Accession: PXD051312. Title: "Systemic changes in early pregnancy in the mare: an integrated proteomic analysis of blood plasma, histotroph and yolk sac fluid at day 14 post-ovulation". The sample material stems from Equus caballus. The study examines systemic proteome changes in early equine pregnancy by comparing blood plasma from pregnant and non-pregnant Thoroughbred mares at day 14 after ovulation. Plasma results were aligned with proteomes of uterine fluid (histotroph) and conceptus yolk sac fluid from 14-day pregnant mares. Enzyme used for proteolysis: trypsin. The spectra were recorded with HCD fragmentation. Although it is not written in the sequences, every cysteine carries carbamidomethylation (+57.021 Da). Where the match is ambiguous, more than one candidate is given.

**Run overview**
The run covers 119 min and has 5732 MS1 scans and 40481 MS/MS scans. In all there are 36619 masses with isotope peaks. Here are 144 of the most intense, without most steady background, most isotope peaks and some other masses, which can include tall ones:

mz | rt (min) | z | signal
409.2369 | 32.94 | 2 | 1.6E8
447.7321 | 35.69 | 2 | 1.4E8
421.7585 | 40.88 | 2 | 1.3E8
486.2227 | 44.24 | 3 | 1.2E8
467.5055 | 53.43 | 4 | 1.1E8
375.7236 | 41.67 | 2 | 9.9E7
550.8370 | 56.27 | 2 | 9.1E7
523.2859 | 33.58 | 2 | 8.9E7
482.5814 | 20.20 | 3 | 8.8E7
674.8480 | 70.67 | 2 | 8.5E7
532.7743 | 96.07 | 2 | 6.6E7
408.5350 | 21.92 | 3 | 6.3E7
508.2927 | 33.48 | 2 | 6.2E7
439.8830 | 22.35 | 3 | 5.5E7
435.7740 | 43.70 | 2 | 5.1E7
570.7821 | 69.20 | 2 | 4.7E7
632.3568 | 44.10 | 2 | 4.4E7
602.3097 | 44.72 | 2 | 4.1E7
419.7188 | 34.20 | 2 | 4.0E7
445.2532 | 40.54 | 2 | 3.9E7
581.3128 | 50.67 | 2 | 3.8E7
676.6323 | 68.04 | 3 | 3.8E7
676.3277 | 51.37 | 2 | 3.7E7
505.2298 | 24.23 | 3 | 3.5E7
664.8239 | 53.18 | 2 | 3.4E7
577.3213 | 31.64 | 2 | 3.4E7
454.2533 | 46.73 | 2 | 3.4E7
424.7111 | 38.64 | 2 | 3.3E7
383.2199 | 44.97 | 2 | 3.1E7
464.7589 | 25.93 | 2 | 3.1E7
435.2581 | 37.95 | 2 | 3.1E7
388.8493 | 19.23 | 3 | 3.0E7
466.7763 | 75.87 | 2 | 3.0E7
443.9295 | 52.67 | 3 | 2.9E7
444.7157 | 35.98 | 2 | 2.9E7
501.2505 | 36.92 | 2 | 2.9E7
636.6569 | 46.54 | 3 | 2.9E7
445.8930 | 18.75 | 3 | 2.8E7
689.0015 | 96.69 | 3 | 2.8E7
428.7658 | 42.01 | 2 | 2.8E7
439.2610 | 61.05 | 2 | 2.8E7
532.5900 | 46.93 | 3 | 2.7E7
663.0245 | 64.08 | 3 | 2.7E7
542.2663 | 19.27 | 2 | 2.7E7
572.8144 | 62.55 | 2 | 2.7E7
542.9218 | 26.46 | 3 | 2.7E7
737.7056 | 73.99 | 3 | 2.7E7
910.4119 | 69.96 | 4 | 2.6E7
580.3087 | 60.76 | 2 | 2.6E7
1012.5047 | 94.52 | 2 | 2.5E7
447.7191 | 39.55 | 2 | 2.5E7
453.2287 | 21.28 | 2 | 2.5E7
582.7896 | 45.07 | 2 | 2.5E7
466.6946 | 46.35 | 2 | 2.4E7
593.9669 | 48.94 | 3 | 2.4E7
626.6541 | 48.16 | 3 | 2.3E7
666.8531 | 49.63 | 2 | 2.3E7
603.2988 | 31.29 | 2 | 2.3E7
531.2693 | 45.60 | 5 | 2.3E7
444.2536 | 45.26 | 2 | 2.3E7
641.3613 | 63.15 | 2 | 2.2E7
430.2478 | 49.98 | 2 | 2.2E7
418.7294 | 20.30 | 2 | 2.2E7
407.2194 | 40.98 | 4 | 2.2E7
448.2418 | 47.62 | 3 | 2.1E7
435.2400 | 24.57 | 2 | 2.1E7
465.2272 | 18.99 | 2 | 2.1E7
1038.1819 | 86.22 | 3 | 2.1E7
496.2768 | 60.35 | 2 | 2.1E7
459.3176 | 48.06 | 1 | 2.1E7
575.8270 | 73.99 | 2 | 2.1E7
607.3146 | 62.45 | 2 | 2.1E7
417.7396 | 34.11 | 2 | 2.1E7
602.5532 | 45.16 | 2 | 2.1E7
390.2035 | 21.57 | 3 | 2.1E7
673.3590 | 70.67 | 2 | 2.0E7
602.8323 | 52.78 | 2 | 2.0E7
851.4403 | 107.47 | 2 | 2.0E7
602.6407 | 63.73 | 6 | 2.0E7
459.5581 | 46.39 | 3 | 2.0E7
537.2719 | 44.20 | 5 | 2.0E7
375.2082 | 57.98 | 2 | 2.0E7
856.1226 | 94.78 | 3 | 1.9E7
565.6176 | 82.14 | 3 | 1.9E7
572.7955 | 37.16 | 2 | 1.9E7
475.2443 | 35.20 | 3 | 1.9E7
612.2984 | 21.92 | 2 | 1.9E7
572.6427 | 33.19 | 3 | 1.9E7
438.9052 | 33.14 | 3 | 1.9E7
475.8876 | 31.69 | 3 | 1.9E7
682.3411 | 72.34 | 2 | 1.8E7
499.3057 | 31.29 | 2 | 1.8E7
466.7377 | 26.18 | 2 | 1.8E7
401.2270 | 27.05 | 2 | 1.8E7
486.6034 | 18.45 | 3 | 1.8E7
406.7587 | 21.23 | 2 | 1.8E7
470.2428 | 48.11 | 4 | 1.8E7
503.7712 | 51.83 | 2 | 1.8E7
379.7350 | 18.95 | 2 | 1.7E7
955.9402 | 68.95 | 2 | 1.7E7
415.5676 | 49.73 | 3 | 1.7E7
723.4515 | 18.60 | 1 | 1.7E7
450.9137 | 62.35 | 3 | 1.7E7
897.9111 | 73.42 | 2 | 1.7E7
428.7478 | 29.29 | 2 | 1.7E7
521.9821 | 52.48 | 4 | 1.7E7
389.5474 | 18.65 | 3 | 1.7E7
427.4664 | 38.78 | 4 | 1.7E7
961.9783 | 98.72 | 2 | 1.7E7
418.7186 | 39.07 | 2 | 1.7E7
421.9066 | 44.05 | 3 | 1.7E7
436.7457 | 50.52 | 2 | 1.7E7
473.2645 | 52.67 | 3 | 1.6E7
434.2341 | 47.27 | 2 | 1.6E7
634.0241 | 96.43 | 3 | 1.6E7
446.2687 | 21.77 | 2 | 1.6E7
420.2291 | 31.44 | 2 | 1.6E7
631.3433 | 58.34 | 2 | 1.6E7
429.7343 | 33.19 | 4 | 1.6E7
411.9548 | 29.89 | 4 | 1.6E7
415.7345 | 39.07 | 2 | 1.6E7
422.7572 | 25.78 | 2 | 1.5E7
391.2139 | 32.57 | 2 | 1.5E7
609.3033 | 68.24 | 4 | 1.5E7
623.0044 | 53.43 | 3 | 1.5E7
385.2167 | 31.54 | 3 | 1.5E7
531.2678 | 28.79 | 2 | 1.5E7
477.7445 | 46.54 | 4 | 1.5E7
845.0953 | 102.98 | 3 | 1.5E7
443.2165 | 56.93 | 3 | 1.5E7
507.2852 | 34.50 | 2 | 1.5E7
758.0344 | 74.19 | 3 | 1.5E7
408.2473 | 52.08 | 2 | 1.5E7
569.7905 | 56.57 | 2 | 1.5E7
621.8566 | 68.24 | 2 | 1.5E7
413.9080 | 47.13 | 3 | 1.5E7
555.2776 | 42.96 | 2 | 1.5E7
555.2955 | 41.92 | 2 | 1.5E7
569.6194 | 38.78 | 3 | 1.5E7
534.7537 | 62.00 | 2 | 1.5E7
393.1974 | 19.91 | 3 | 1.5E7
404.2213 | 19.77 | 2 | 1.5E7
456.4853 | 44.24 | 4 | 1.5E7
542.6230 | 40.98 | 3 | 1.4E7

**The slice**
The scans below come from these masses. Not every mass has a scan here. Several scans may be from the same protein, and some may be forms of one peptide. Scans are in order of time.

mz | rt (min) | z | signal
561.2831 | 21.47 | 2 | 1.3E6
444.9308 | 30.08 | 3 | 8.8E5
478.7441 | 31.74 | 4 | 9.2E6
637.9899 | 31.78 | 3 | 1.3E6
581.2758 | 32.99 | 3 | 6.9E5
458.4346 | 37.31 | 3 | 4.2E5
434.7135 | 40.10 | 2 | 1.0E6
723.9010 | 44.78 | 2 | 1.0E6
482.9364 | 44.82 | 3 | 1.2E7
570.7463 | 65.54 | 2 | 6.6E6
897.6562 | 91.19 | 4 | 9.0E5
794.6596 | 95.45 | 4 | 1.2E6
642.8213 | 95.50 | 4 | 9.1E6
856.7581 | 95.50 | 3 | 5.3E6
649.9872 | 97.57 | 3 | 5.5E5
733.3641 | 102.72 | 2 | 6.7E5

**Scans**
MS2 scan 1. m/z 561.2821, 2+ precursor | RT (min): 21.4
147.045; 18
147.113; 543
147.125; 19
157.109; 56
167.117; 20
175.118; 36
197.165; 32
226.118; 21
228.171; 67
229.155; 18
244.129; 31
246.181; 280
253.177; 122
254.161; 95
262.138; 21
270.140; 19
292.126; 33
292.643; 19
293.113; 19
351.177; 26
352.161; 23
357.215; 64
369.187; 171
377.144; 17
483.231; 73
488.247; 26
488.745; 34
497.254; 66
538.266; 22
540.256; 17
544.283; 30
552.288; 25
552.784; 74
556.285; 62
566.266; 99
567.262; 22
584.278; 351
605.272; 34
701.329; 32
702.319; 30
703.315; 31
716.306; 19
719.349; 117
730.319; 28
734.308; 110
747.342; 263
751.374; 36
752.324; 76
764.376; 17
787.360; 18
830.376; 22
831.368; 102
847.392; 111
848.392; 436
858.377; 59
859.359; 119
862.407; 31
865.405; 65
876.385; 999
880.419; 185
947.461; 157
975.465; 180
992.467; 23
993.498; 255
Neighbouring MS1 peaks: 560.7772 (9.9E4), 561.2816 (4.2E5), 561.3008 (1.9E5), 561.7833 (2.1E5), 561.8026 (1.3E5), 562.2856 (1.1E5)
Fragment annotation: 147.113 y1+ | 228.171 y2-H2O+ | 229.155 y2-NH3+ | 246.181 y2+ | 254.161 b2+ | 292.643 b5++ | 293.113 int(YE) | 351.177 b3-H2O+ | 352.161 b3-NH3+ | 357.215 y3-H2O+ | 369.187 b3+ | 483.231 b4+ | 556.285 a5+ | 566.266 b5-H2O+ | 584.278 b5+ | 719.349 a6+ | 730.319 b6-NH3+ | 747.342 b6+ | 848.392 a7+ | 858.377 b7-H2O+ | 859.359 b7-NH3+ | 876.385 b7+
First choice: RPDNTYEVK (prob. 99%)

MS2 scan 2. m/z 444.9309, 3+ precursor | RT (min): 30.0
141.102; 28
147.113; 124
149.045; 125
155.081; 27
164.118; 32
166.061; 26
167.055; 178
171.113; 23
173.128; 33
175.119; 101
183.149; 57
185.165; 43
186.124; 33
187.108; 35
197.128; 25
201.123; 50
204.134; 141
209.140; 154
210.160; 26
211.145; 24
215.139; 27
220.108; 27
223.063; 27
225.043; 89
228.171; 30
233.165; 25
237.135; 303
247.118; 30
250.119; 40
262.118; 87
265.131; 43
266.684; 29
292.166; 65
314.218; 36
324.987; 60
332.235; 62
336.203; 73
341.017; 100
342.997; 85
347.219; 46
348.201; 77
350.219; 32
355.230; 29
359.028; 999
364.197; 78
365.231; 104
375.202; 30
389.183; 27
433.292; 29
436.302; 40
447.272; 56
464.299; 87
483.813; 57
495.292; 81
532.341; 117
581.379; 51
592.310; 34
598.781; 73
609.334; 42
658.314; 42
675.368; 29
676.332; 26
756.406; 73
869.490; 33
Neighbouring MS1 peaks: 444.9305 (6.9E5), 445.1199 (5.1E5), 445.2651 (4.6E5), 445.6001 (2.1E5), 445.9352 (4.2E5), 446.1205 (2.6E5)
Fragment annotation: 147.113 y1+ | 186.124 y2-H2O+ | 187.108 y2-NH3+ | 204.134 y2+ | 210.160 b2-H2O+ | 211.145 b2-NH3+ | 228.171 b2+ | 314.218 y3-H2O+ | 332.235 y3+ | 336.203 int(VHV) | 347.219 b3-H2O+ | 348.201 b3-NH3+ | 350.219 int(HVI) | 365.231 b3+ | 375.202 int(IFN) | 436.302 a4+ | 447.272 b4-NH3+ | 464.299 b4+ | 495.292 y4+ | 592.310 y5-NH3+ | 609.334 y5+ | 756.406 y6+ | 869.490 y7+
First choice: KVHVIFNYKGK (prob. 99%)

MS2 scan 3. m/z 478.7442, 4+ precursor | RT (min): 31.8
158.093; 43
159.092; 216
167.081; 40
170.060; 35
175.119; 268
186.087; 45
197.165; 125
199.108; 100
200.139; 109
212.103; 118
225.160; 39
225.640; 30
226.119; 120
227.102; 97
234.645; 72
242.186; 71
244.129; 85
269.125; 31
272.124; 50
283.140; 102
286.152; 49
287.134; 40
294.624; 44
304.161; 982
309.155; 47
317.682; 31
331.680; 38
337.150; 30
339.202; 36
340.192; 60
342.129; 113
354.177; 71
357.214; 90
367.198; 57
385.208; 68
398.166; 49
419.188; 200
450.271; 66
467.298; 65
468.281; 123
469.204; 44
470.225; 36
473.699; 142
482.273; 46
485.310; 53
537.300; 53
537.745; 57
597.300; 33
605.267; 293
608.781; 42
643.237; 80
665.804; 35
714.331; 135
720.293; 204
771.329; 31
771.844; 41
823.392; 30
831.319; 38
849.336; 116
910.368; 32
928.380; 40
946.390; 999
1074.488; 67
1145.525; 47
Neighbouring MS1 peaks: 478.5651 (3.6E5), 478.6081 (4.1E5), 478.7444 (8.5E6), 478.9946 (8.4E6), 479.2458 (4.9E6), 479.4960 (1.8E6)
Fragment annotation: 158.093 y1-NH3+ | 159.092 immonium W | 175.119 y1+ | 186.087 int(NA) | 199.108 int(PE-CO) | 200.139 int(AK) | 212.103 int(PN) | 225.160 b2-NH3+ | 227.102 int(PE) | 234.645 b4-NH3++ | 242.186 b2+ | 244.129 int(KD) | 283.140 int(PNA) | 286.152 y2-H2O+ | 287.134 y2-NH3+ | 294.624 y4-NH3++ | 304.161 y2+ | 340.192 b6-NH3++ | 342.129 int(PED) | 354.177 int(PNAA) | 357.214 int(IKD) | 398.166 int(DPNA) | 419.188 y3+ | 467.298 b4-H2O+ | 468.281 b4-NH3+ | 470.225 int(KPED) | 473.699 y7++ | 482.273 int(PNAAK) | 485.310 b4+ | 537.745 y8++ | 605.267 y4+ | 608.781 y10++ | 643.237 int(PEDWD) | 665.804 y11++ | 714.331 y12++ | 720.293 y5+ | 771.844 y13++ | 831.319 y6-H2O+ | 849.336 y6+ | 928.380 y7-H2O+ | 946.390 y7+ | 1074.488 y8+ | 1145.525 y9+
First choice: KIKDPNAAKPEDWDER (prob. 99%)

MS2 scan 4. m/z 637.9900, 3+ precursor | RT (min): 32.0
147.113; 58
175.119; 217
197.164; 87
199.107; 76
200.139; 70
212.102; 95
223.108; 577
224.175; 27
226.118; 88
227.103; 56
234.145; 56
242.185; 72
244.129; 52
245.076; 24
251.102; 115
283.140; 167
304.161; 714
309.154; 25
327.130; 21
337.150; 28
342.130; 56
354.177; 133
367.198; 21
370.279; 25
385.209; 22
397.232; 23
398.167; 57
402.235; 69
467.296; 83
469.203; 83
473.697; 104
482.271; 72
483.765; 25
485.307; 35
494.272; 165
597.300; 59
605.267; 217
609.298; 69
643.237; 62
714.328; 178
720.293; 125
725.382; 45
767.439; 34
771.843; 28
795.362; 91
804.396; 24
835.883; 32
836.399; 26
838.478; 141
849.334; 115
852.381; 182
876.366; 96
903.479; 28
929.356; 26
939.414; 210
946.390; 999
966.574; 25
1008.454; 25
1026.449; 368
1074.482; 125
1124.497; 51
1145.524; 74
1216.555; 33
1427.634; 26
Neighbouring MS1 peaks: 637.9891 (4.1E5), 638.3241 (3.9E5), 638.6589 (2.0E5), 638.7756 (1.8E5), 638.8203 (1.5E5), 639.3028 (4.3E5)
Same neutral mass as scan 3, in a different charge state and at about the same time. Shared peaks include that scan's y5+, y6+, y7+, y7++, y8+, y9+, y12++ and y13++.
Fragment annotation: 175.119 y1+ | 199.107 int(PE-CO) | 200.139 int(AK) | 212.102 int(PN) | 224.175 b2-H2O+ | 227.103 int(PE) | 242.185 b2+ | 244.129 int(KD) | 245.076 int(ED) | 283.140 int(PNA) | 304.161 y2+ | 327.130 int(DPN) | 342.130 int(PED) | 354.177 int(PNAA) | 370.279 b3+ | 398.167 int(DPNA) | 467.296 b4-H2O+ | 473.697 y7++ | 482.271 int(PNAAK) | 485.307 b4+ | 605.267 y4+ | 643.237 int(PEDWD) | 714.328 y12++ | 720.293 y5+ | 767.439 b7+ | 771.843 y13++ | 835.883 y14++ | 838.478 b8+ | 849.334 y6+ | 929.356 y7-NH3+ | 946.390 y7+ | 966.574 b9+ | 1074.482 y8+ | 1145.524 y9+ | 1216.555 y10+
First choice: KIKDPNAAKPEDWDER (prob. 99%)

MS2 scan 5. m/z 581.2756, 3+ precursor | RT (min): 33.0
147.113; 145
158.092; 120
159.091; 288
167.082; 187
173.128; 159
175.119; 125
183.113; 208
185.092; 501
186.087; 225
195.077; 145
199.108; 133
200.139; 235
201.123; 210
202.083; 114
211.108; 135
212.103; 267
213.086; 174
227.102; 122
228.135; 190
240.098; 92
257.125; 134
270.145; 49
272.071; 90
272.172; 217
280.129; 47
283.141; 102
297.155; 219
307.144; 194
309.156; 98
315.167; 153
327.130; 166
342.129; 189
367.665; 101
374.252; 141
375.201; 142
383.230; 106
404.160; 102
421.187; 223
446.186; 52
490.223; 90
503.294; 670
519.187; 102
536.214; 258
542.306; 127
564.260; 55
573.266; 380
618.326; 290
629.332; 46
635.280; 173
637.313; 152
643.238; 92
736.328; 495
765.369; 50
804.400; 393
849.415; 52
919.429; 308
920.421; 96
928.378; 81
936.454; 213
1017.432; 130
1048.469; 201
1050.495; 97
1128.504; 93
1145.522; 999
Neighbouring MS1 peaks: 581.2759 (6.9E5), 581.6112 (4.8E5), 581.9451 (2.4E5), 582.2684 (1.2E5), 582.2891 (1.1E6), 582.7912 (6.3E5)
Fragment annotation: 147.113 y1+ | 158.092 int(NA-CO) | 159.091 immonium W | 185.092 a2+ | 186.087 int(NA) | 195.077 b2-H2O+ | 199.108 int(PE-CO) | 200.139 y2-H2O+ | 201.123 y2-NH3+ | 212.103 int(PN) | 213.086 b2+ | 227.102 int(PE) | 257.125 int(NAA) | 283.141 int(PNA) | 327.130 b3+ | 342.129 int(PED) | 374.252 y3+ | 503.294 y4+ | 564.260 y9-H2O++ | 573.266 y9++ | 618.326 y5+ | 637.313 y10++ | 643.238 int(PEDWD) | 765.369 y13++ | 804.400 y6+ | 919.429 y7+ | 1048.469 y8+ | 1128.504 y9-NH3+ | 1145.522 y9+
First choice: DPNAAKPEDWDERAK (prob. 99%)

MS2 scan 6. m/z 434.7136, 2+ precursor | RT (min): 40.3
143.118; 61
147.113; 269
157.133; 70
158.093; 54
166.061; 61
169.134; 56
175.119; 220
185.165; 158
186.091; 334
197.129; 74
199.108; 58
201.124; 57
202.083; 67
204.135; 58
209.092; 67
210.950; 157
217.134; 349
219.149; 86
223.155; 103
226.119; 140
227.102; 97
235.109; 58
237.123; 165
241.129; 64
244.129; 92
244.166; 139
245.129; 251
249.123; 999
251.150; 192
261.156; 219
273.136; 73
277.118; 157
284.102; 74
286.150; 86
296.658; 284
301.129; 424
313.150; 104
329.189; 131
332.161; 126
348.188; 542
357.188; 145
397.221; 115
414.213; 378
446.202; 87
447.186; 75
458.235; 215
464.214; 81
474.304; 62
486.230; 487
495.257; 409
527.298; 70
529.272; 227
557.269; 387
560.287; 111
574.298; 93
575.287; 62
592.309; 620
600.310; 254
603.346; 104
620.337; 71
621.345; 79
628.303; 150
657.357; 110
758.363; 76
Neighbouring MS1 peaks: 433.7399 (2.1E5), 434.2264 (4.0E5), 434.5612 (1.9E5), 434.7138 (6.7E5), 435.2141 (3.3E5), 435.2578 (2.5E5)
Fragment annotation: 147.113 y1+ | 244.129 y2-NH3+ | 249.123 a2+ | 261.156 y2+ | 277.118 b2+ | 296.658 y5++ | 332.161 int(PFS) | 348.188 y3+ | 446.202 int(PFSN) | 495.257 y4+ | 574.298 y5-H2O+ | 575.287 y5-NH3+ | 592.309 y5+
First choice: FEPFSNK (prob. 95%)

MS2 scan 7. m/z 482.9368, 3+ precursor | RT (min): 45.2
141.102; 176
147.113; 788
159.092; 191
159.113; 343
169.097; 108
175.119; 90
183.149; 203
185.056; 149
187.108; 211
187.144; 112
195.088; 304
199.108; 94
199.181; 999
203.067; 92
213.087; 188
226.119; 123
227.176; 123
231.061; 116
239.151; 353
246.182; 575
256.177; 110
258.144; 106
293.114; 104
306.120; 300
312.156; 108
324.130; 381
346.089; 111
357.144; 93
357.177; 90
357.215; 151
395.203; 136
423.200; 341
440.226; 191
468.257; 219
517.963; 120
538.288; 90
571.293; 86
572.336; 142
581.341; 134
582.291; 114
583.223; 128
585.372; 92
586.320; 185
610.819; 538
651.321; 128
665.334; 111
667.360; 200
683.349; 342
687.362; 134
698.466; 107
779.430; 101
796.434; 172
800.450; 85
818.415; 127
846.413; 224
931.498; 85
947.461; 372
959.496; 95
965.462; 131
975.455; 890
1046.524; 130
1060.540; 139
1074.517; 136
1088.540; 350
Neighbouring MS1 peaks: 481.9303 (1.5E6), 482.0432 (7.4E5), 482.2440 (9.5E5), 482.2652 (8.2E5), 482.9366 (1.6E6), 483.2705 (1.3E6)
Fragment annotation: 147.113 y1+ | 199.181 a2+ | 227.176 b2+ | 246.182 y2+ | 357.215 y3-H2O+ | 468.257 int(VRPD) | 538.288 y4+ | 610.819 y10++ | 667.360 y11++ | 965.462 y8+
First choice: LIVRPDNTYEVK (prob. 99%)

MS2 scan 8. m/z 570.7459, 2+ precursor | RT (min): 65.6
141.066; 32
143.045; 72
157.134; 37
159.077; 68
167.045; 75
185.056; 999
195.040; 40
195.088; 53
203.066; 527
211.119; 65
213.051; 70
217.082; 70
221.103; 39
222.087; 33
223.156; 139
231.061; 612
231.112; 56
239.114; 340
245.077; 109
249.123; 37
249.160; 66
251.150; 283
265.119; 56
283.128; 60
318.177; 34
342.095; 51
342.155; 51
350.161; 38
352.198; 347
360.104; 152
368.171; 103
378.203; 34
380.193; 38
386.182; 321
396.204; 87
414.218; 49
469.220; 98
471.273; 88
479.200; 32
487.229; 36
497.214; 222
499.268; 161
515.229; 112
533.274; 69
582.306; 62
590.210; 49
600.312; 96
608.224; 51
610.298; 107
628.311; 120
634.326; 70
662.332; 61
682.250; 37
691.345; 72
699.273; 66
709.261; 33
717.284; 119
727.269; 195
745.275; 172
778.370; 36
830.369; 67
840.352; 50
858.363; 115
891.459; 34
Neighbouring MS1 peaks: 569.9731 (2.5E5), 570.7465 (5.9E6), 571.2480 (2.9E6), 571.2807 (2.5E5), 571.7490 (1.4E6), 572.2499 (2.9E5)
Fragment annotation: 203.066 a2+ | 213.051 b2-H2O+ | 231.061 b2+ | 265.119 y2-H2O+ | 283.128 y2+ | 342.095 b3-H2O+ | 352.198 int(THL) | 360.104 b3+ | 368.171 int(FTH-H2O) | 378.203 y3-H2O+ | 386.182 int(FTH) | 499.268 int(FTHL) | 515.229 int(EFTH) | 533.274 y4+ | 590.210 b5-H2O+ | 608.224 b5+ | 634.326 y5+ | 717.284 a6+ | 727.269 b6-H2O+ | 745.275 b6+ | 830.369 a7+ | 840.352 b7-H2O+ | 858.363 b7+
First choice: DDEFTHLYT (prob. 99%)

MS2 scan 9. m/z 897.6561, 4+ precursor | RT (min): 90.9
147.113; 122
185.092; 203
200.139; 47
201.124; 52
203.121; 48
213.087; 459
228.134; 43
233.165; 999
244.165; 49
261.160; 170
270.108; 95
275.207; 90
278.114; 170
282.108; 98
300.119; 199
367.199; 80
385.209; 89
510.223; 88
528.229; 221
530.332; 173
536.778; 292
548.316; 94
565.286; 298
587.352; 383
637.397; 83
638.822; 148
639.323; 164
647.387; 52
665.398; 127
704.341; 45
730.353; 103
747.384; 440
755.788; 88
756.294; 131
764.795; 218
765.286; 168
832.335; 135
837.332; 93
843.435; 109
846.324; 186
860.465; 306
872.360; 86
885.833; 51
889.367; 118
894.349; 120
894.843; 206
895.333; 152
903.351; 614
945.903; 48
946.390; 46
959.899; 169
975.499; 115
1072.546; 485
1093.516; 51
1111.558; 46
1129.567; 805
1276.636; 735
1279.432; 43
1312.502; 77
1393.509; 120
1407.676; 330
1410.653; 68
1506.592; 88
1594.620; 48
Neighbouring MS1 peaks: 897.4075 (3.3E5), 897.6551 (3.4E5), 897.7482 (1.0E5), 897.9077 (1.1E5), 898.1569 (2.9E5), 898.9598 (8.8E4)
Fragment annotation: 147.113 y1+ | 185.092 int(PD-CO) | 200.139 int(NI-CO) | 201.124 int(SL) | 213.087 int(PD) | 228.134 int(NI) | 233.165 a2+ | 261.160 b2+ | 270.108 int(GPD) | 275.207 y2+ | 278.114 int(YN) | 282.108 int(PDS-H2O) | 300.119 int(PDS) | 528.229 int(PDSLD) | 530.332 y5+ | 536.778 y10++ | 565.286 y11++ | 587.352 y6+ | 638.822 y12++ | 639.323 y12++ isotope | 704.341 y13++ | 730.353 y7-NH3+ | 747.384 y7+ | 843.435 y8-NH3+ | 860.465 y8+ | 975.499 y9+ | 1072.546 y10+ | 1111.558 y11-H2O+ | 1129.567 y11+ | 1276.636 y12+ | 1407.676 y13+
First choice: LFPDSLDQTDMHGDSEYNIMFGPDICGPGTKK with an M+2 precursor (prob. 90%)

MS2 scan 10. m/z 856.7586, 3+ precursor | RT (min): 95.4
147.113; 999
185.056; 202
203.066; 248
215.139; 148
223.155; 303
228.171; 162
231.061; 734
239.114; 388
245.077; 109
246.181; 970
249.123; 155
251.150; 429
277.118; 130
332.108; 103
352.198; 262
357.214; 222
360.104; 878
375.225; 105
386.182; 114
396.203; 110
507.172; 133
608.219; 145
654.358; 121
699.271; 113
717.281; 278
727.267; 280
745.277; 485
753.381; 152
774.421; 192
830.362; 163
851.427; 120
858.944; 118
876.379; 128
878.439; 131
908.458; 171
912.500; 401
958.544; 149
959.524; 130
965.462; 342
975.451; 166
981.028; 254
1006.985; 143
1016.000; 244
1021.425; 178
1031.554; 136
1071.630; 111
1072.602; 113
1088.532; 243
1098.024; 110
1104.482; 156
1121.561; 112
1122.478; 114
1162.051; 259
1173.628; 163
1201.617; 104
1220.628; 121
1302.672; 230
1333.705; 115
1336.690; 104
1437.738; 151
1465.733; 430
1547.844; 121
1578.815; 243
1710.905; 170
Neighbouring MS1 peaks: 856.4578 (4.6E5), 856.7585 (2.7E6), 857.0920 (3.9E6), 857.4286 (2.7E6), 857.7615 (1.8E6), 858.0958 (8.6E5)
Against scan 7, this peptide measures about 1121.47 Da heavier. The peaks in common include that scan's y1+, y2+ and y8+.
Fragment annotation: 147.113 y1+ | 203.066 a2+ | 215.139 int(TL) | 223.155 int(HL-CO) | 228.171 y2-H2O+ | 231.061 b2+ | 239.114 int(TH) | 245.077 int(DE) | 246.181 y2+ | 249.123 int(FT) | 251.150 int(HL) | 277.118 int(EF) | 332.108 a3+ | 352.198 int(THL) | 357.214 y3-H2O+ | 360.104 b3+ | 375.225 y3+ | 386.182 int(FTH) | 507.172 b4+ | 608.219 b5+ | 717.281 a6+ | 727.267 b6-H2O+ | 745.277 b6+ | 753.381 y6+ | 774.421 y13++ | 908.458 b15++ | 912.500 y15++ | 965.462 y8+ | 981.028 y16++ | 1006.985 b17-H2O++ | 1016.000 b17++ | 1021.425 b8+ | 1031.554 y17++ | 1088.532 b18-H2O++ | 1121.561 y9+ | 1122.478 b9+ | 1162.051 b19++ | 1220.628 y10+ | 1333.705 y11+ | 1547.844 y13+ | 1710.905 y14+
First choice: DDEFTHLYTLIVRPDNTYEVK (prob. 99%)

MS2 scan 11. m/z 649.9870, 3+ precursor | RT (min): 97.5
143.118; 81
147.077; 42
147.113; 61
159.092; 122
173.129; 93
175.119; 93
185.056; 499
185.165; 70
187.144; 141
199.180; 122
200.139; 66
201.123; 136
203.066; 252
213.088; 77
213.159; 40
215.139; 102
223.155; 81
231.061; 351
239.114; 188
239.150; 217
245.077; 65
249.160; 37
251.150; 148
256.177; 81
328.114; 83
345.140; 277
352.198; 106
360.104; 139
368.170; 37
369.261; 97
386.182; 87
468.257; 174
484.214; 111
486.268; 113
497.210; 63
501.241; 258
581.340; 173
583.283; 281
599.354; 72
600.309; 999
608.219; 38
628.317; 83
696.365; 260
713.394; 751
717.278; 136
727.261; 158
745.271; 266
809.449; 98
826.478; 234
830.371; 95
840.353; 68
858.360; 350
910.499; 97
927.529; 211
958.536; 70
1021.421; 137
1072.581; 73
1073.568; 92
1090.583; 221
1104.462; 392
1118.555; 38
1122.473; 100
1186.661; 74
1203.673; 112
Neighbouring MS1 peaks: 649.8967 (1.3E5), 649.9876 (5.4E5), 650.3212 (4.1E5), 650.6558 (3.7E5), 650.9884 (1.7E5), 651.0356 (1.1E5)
Compared with scan 10, the neutral mass is about 620.31 Da lighter. Shared peaks include that scan's b2+, b3+, b5+, b6+, b8+ and b9+. Shifted by that mass: scan 10's y8+ to 345.140 (y3+ here), y9+ to 501.241 (y4+ here), y10+ to 600.309 (y5+ here), y11+ to 713.394 (y6+ here), y13+ to 927.529 (y8+ here).
Fragment annotation: 185.165 int(IV-CO) | 187.144 int(TL-CO) | 203.066 a2+ | 213.088 int(PD) | 213.159 int(IV) | 215.139 int(TL) | 223.155 int(HL-CO) | 231.061 b2+ | 239.114 int(TH) | 245.077 int(DE) | 251.150 int(HL) | 256.177 int(VR) | 328.114 y3-NH3+ | 345.140 y3+ | 352.198 int(THL) | 360.104 b3+ | 368.170 int(FTH-H2O) | 369.261 int(IVR) | 386.182 int(FTH) | 468.257 int(VRPD) | 484.214 y4-NH3+ | 501.241 y4+ | 583.283 y5-NH3+ | 600.309 y5+ | 608.219 b5+ | 696.365 y6-NH3+ | 713.394 y6+ | 717.278 a6+ | 727.261 b6-H2O+ | 745.271 b6+ | 809.449 y7-NH3+ | 826.478 y7+ | 830.371 a7+ | 840.353 b7-H2O+ | 858.360 b7+ | 910.499 y8-NH3+ | 927.529 y8+ | 1021.421 b8+ | 1072.581 y9-H2O+ | 1073.568 y9-NH3+ | 1090.583 y9+ | 1104.462 b9-H2O+ | 1122.473 b9+ | 1203.673 y10+
First choice: DDEFTHLYTLIVRPDN (prob. 99%)

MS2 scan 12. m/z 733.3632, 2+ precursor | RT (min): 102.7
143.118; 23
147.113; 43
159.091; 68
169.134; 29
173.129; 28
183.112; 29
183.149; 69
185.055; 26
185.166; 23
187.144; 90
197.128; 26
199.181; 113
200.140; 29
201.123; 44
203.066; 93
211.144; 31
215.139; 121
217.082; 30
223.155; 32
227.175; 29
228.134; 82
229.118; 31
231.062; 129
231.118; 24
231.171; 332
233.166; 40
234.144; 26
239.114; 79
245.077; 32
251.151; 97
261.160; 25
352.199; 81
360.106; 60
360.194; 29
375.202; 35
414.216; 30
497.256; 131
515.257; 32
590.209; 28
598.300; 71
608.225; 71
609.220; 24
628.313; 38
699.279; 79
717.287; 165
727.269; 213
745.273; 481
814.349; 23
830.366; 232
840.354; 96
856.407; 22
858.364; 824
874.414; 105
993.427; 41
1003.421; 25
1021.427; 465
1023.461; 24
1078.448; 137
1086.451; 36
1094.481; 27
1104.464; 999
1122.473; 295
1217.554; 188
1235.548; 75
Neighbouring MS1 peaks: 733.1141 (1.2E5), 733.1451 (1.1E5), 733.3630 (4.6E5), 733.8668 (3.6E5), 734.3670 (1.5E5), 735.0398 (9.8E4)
Compared with scan 8, this peptide measures about 325.23 Da heavier. Recurring here: that scan's b2+, b3+, b5+, b6+ and b7+.
Fragment annotation: 187.144 int(TL-CO) | 197.128 int(TL-H2O) | 199.181 int(LI-CO) | 203.066 a2+ | 215.139 int(TL) | 217.082 int(DE-CO) | 223.155 int(HL-CO) | 227.175 int(LI) | 231.062 b2+ | 231.171 y2+ | 239.114 int(TH) | 245.077 int(DE) | 251.151 int(HL) | 352.199 int(THL) | 360.106 b3+ | 414.216 int(HLY) | 590.209 b5-H2O+ | 608.225 b5+ | 717.287 a6+ | 727.269 b6-H2O+ | 745.273 b6+ | 830.366 a7+ | 840.354 b7-H2O+ | 858.364 b7+ | 993.427 a8+ | 1003.421 b8-H2O+ | 1021.427 b8+ | 1094.481 a9+ | 1104.464 b9-H2O+ | 1122.473 b9+ | 1217.554 b10-H2O+ | 1235.548 b10+
First choice: DDEFTHLYTLIV (prob. 99%)

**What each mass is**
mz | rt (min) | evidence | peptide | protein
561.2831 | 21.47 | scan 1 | RPDNTYEVK | Calreticulin (A0A9L0RBQ7)
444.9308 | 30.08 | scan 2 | KVHVIFNYKGK | Calreticulin (A0A9L0RBQ7)
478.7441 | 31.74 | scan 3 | KIKDPNAAKPEDWDER | Calreticulin (A0A9L0RBQ7)
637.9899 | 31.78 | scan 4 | KIKDPNAAKPEDWDER | Calreticulin (A0A9L0RBQ7)
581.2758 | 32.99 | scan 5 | DPNAAKPEDWDERAK | Calreticulin (A0A9L0RBQ7)
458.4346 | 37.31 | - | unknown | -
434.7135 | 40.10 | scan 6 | FEPFSNK | Calreticulin (A0A9L0RBQ7)
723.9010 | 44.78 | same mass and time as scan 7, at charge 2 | LIVRPDNTYEVK | Calreticulin (A0A9L0RBQ7)
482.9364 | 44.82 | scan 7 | LIVRPDNTYEVK | Calreticulin (A0A9L0RBQ7)
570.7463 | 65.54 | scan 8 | DDEFTHLYT | Calreticulin (A0A9L0RBQ7)
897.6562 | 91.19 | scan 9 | LFPDSLDQTDMHGDSEYNIMFGPDICGPGTKK with an M+2 precursor | Calreticulin (A0A9L0RBQ7)
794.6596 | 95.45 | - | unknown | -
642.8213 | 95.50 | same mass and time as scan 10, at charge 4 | DDEFTHLYTLIVRPDNTYEVK | Calreticulin (A0A9L0RBQ7)
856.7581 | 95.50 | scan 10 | DDEFTHLYTLIVRPDNTYEVK | Calreticulin (A0A9L0RBQ7)
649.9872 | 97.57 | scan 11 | DDEFTHLYTLIVRPDN | Calreticulin (A0A9L0RBQ7)
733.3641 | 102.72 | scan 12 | DDEFTHLYTLIV | Calreticulin (A0A9L0RBQ7)

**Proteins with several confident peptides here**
- Scans 1, 2, 3, 4, 5, 6, 7, 8, 9, 10, 11 and 12: 11 peptides of Calreticulin (A0A9L0RBQ7). These scans cover residues 81-87, 112-153, 165-185 and 207-224 of its 412 residues.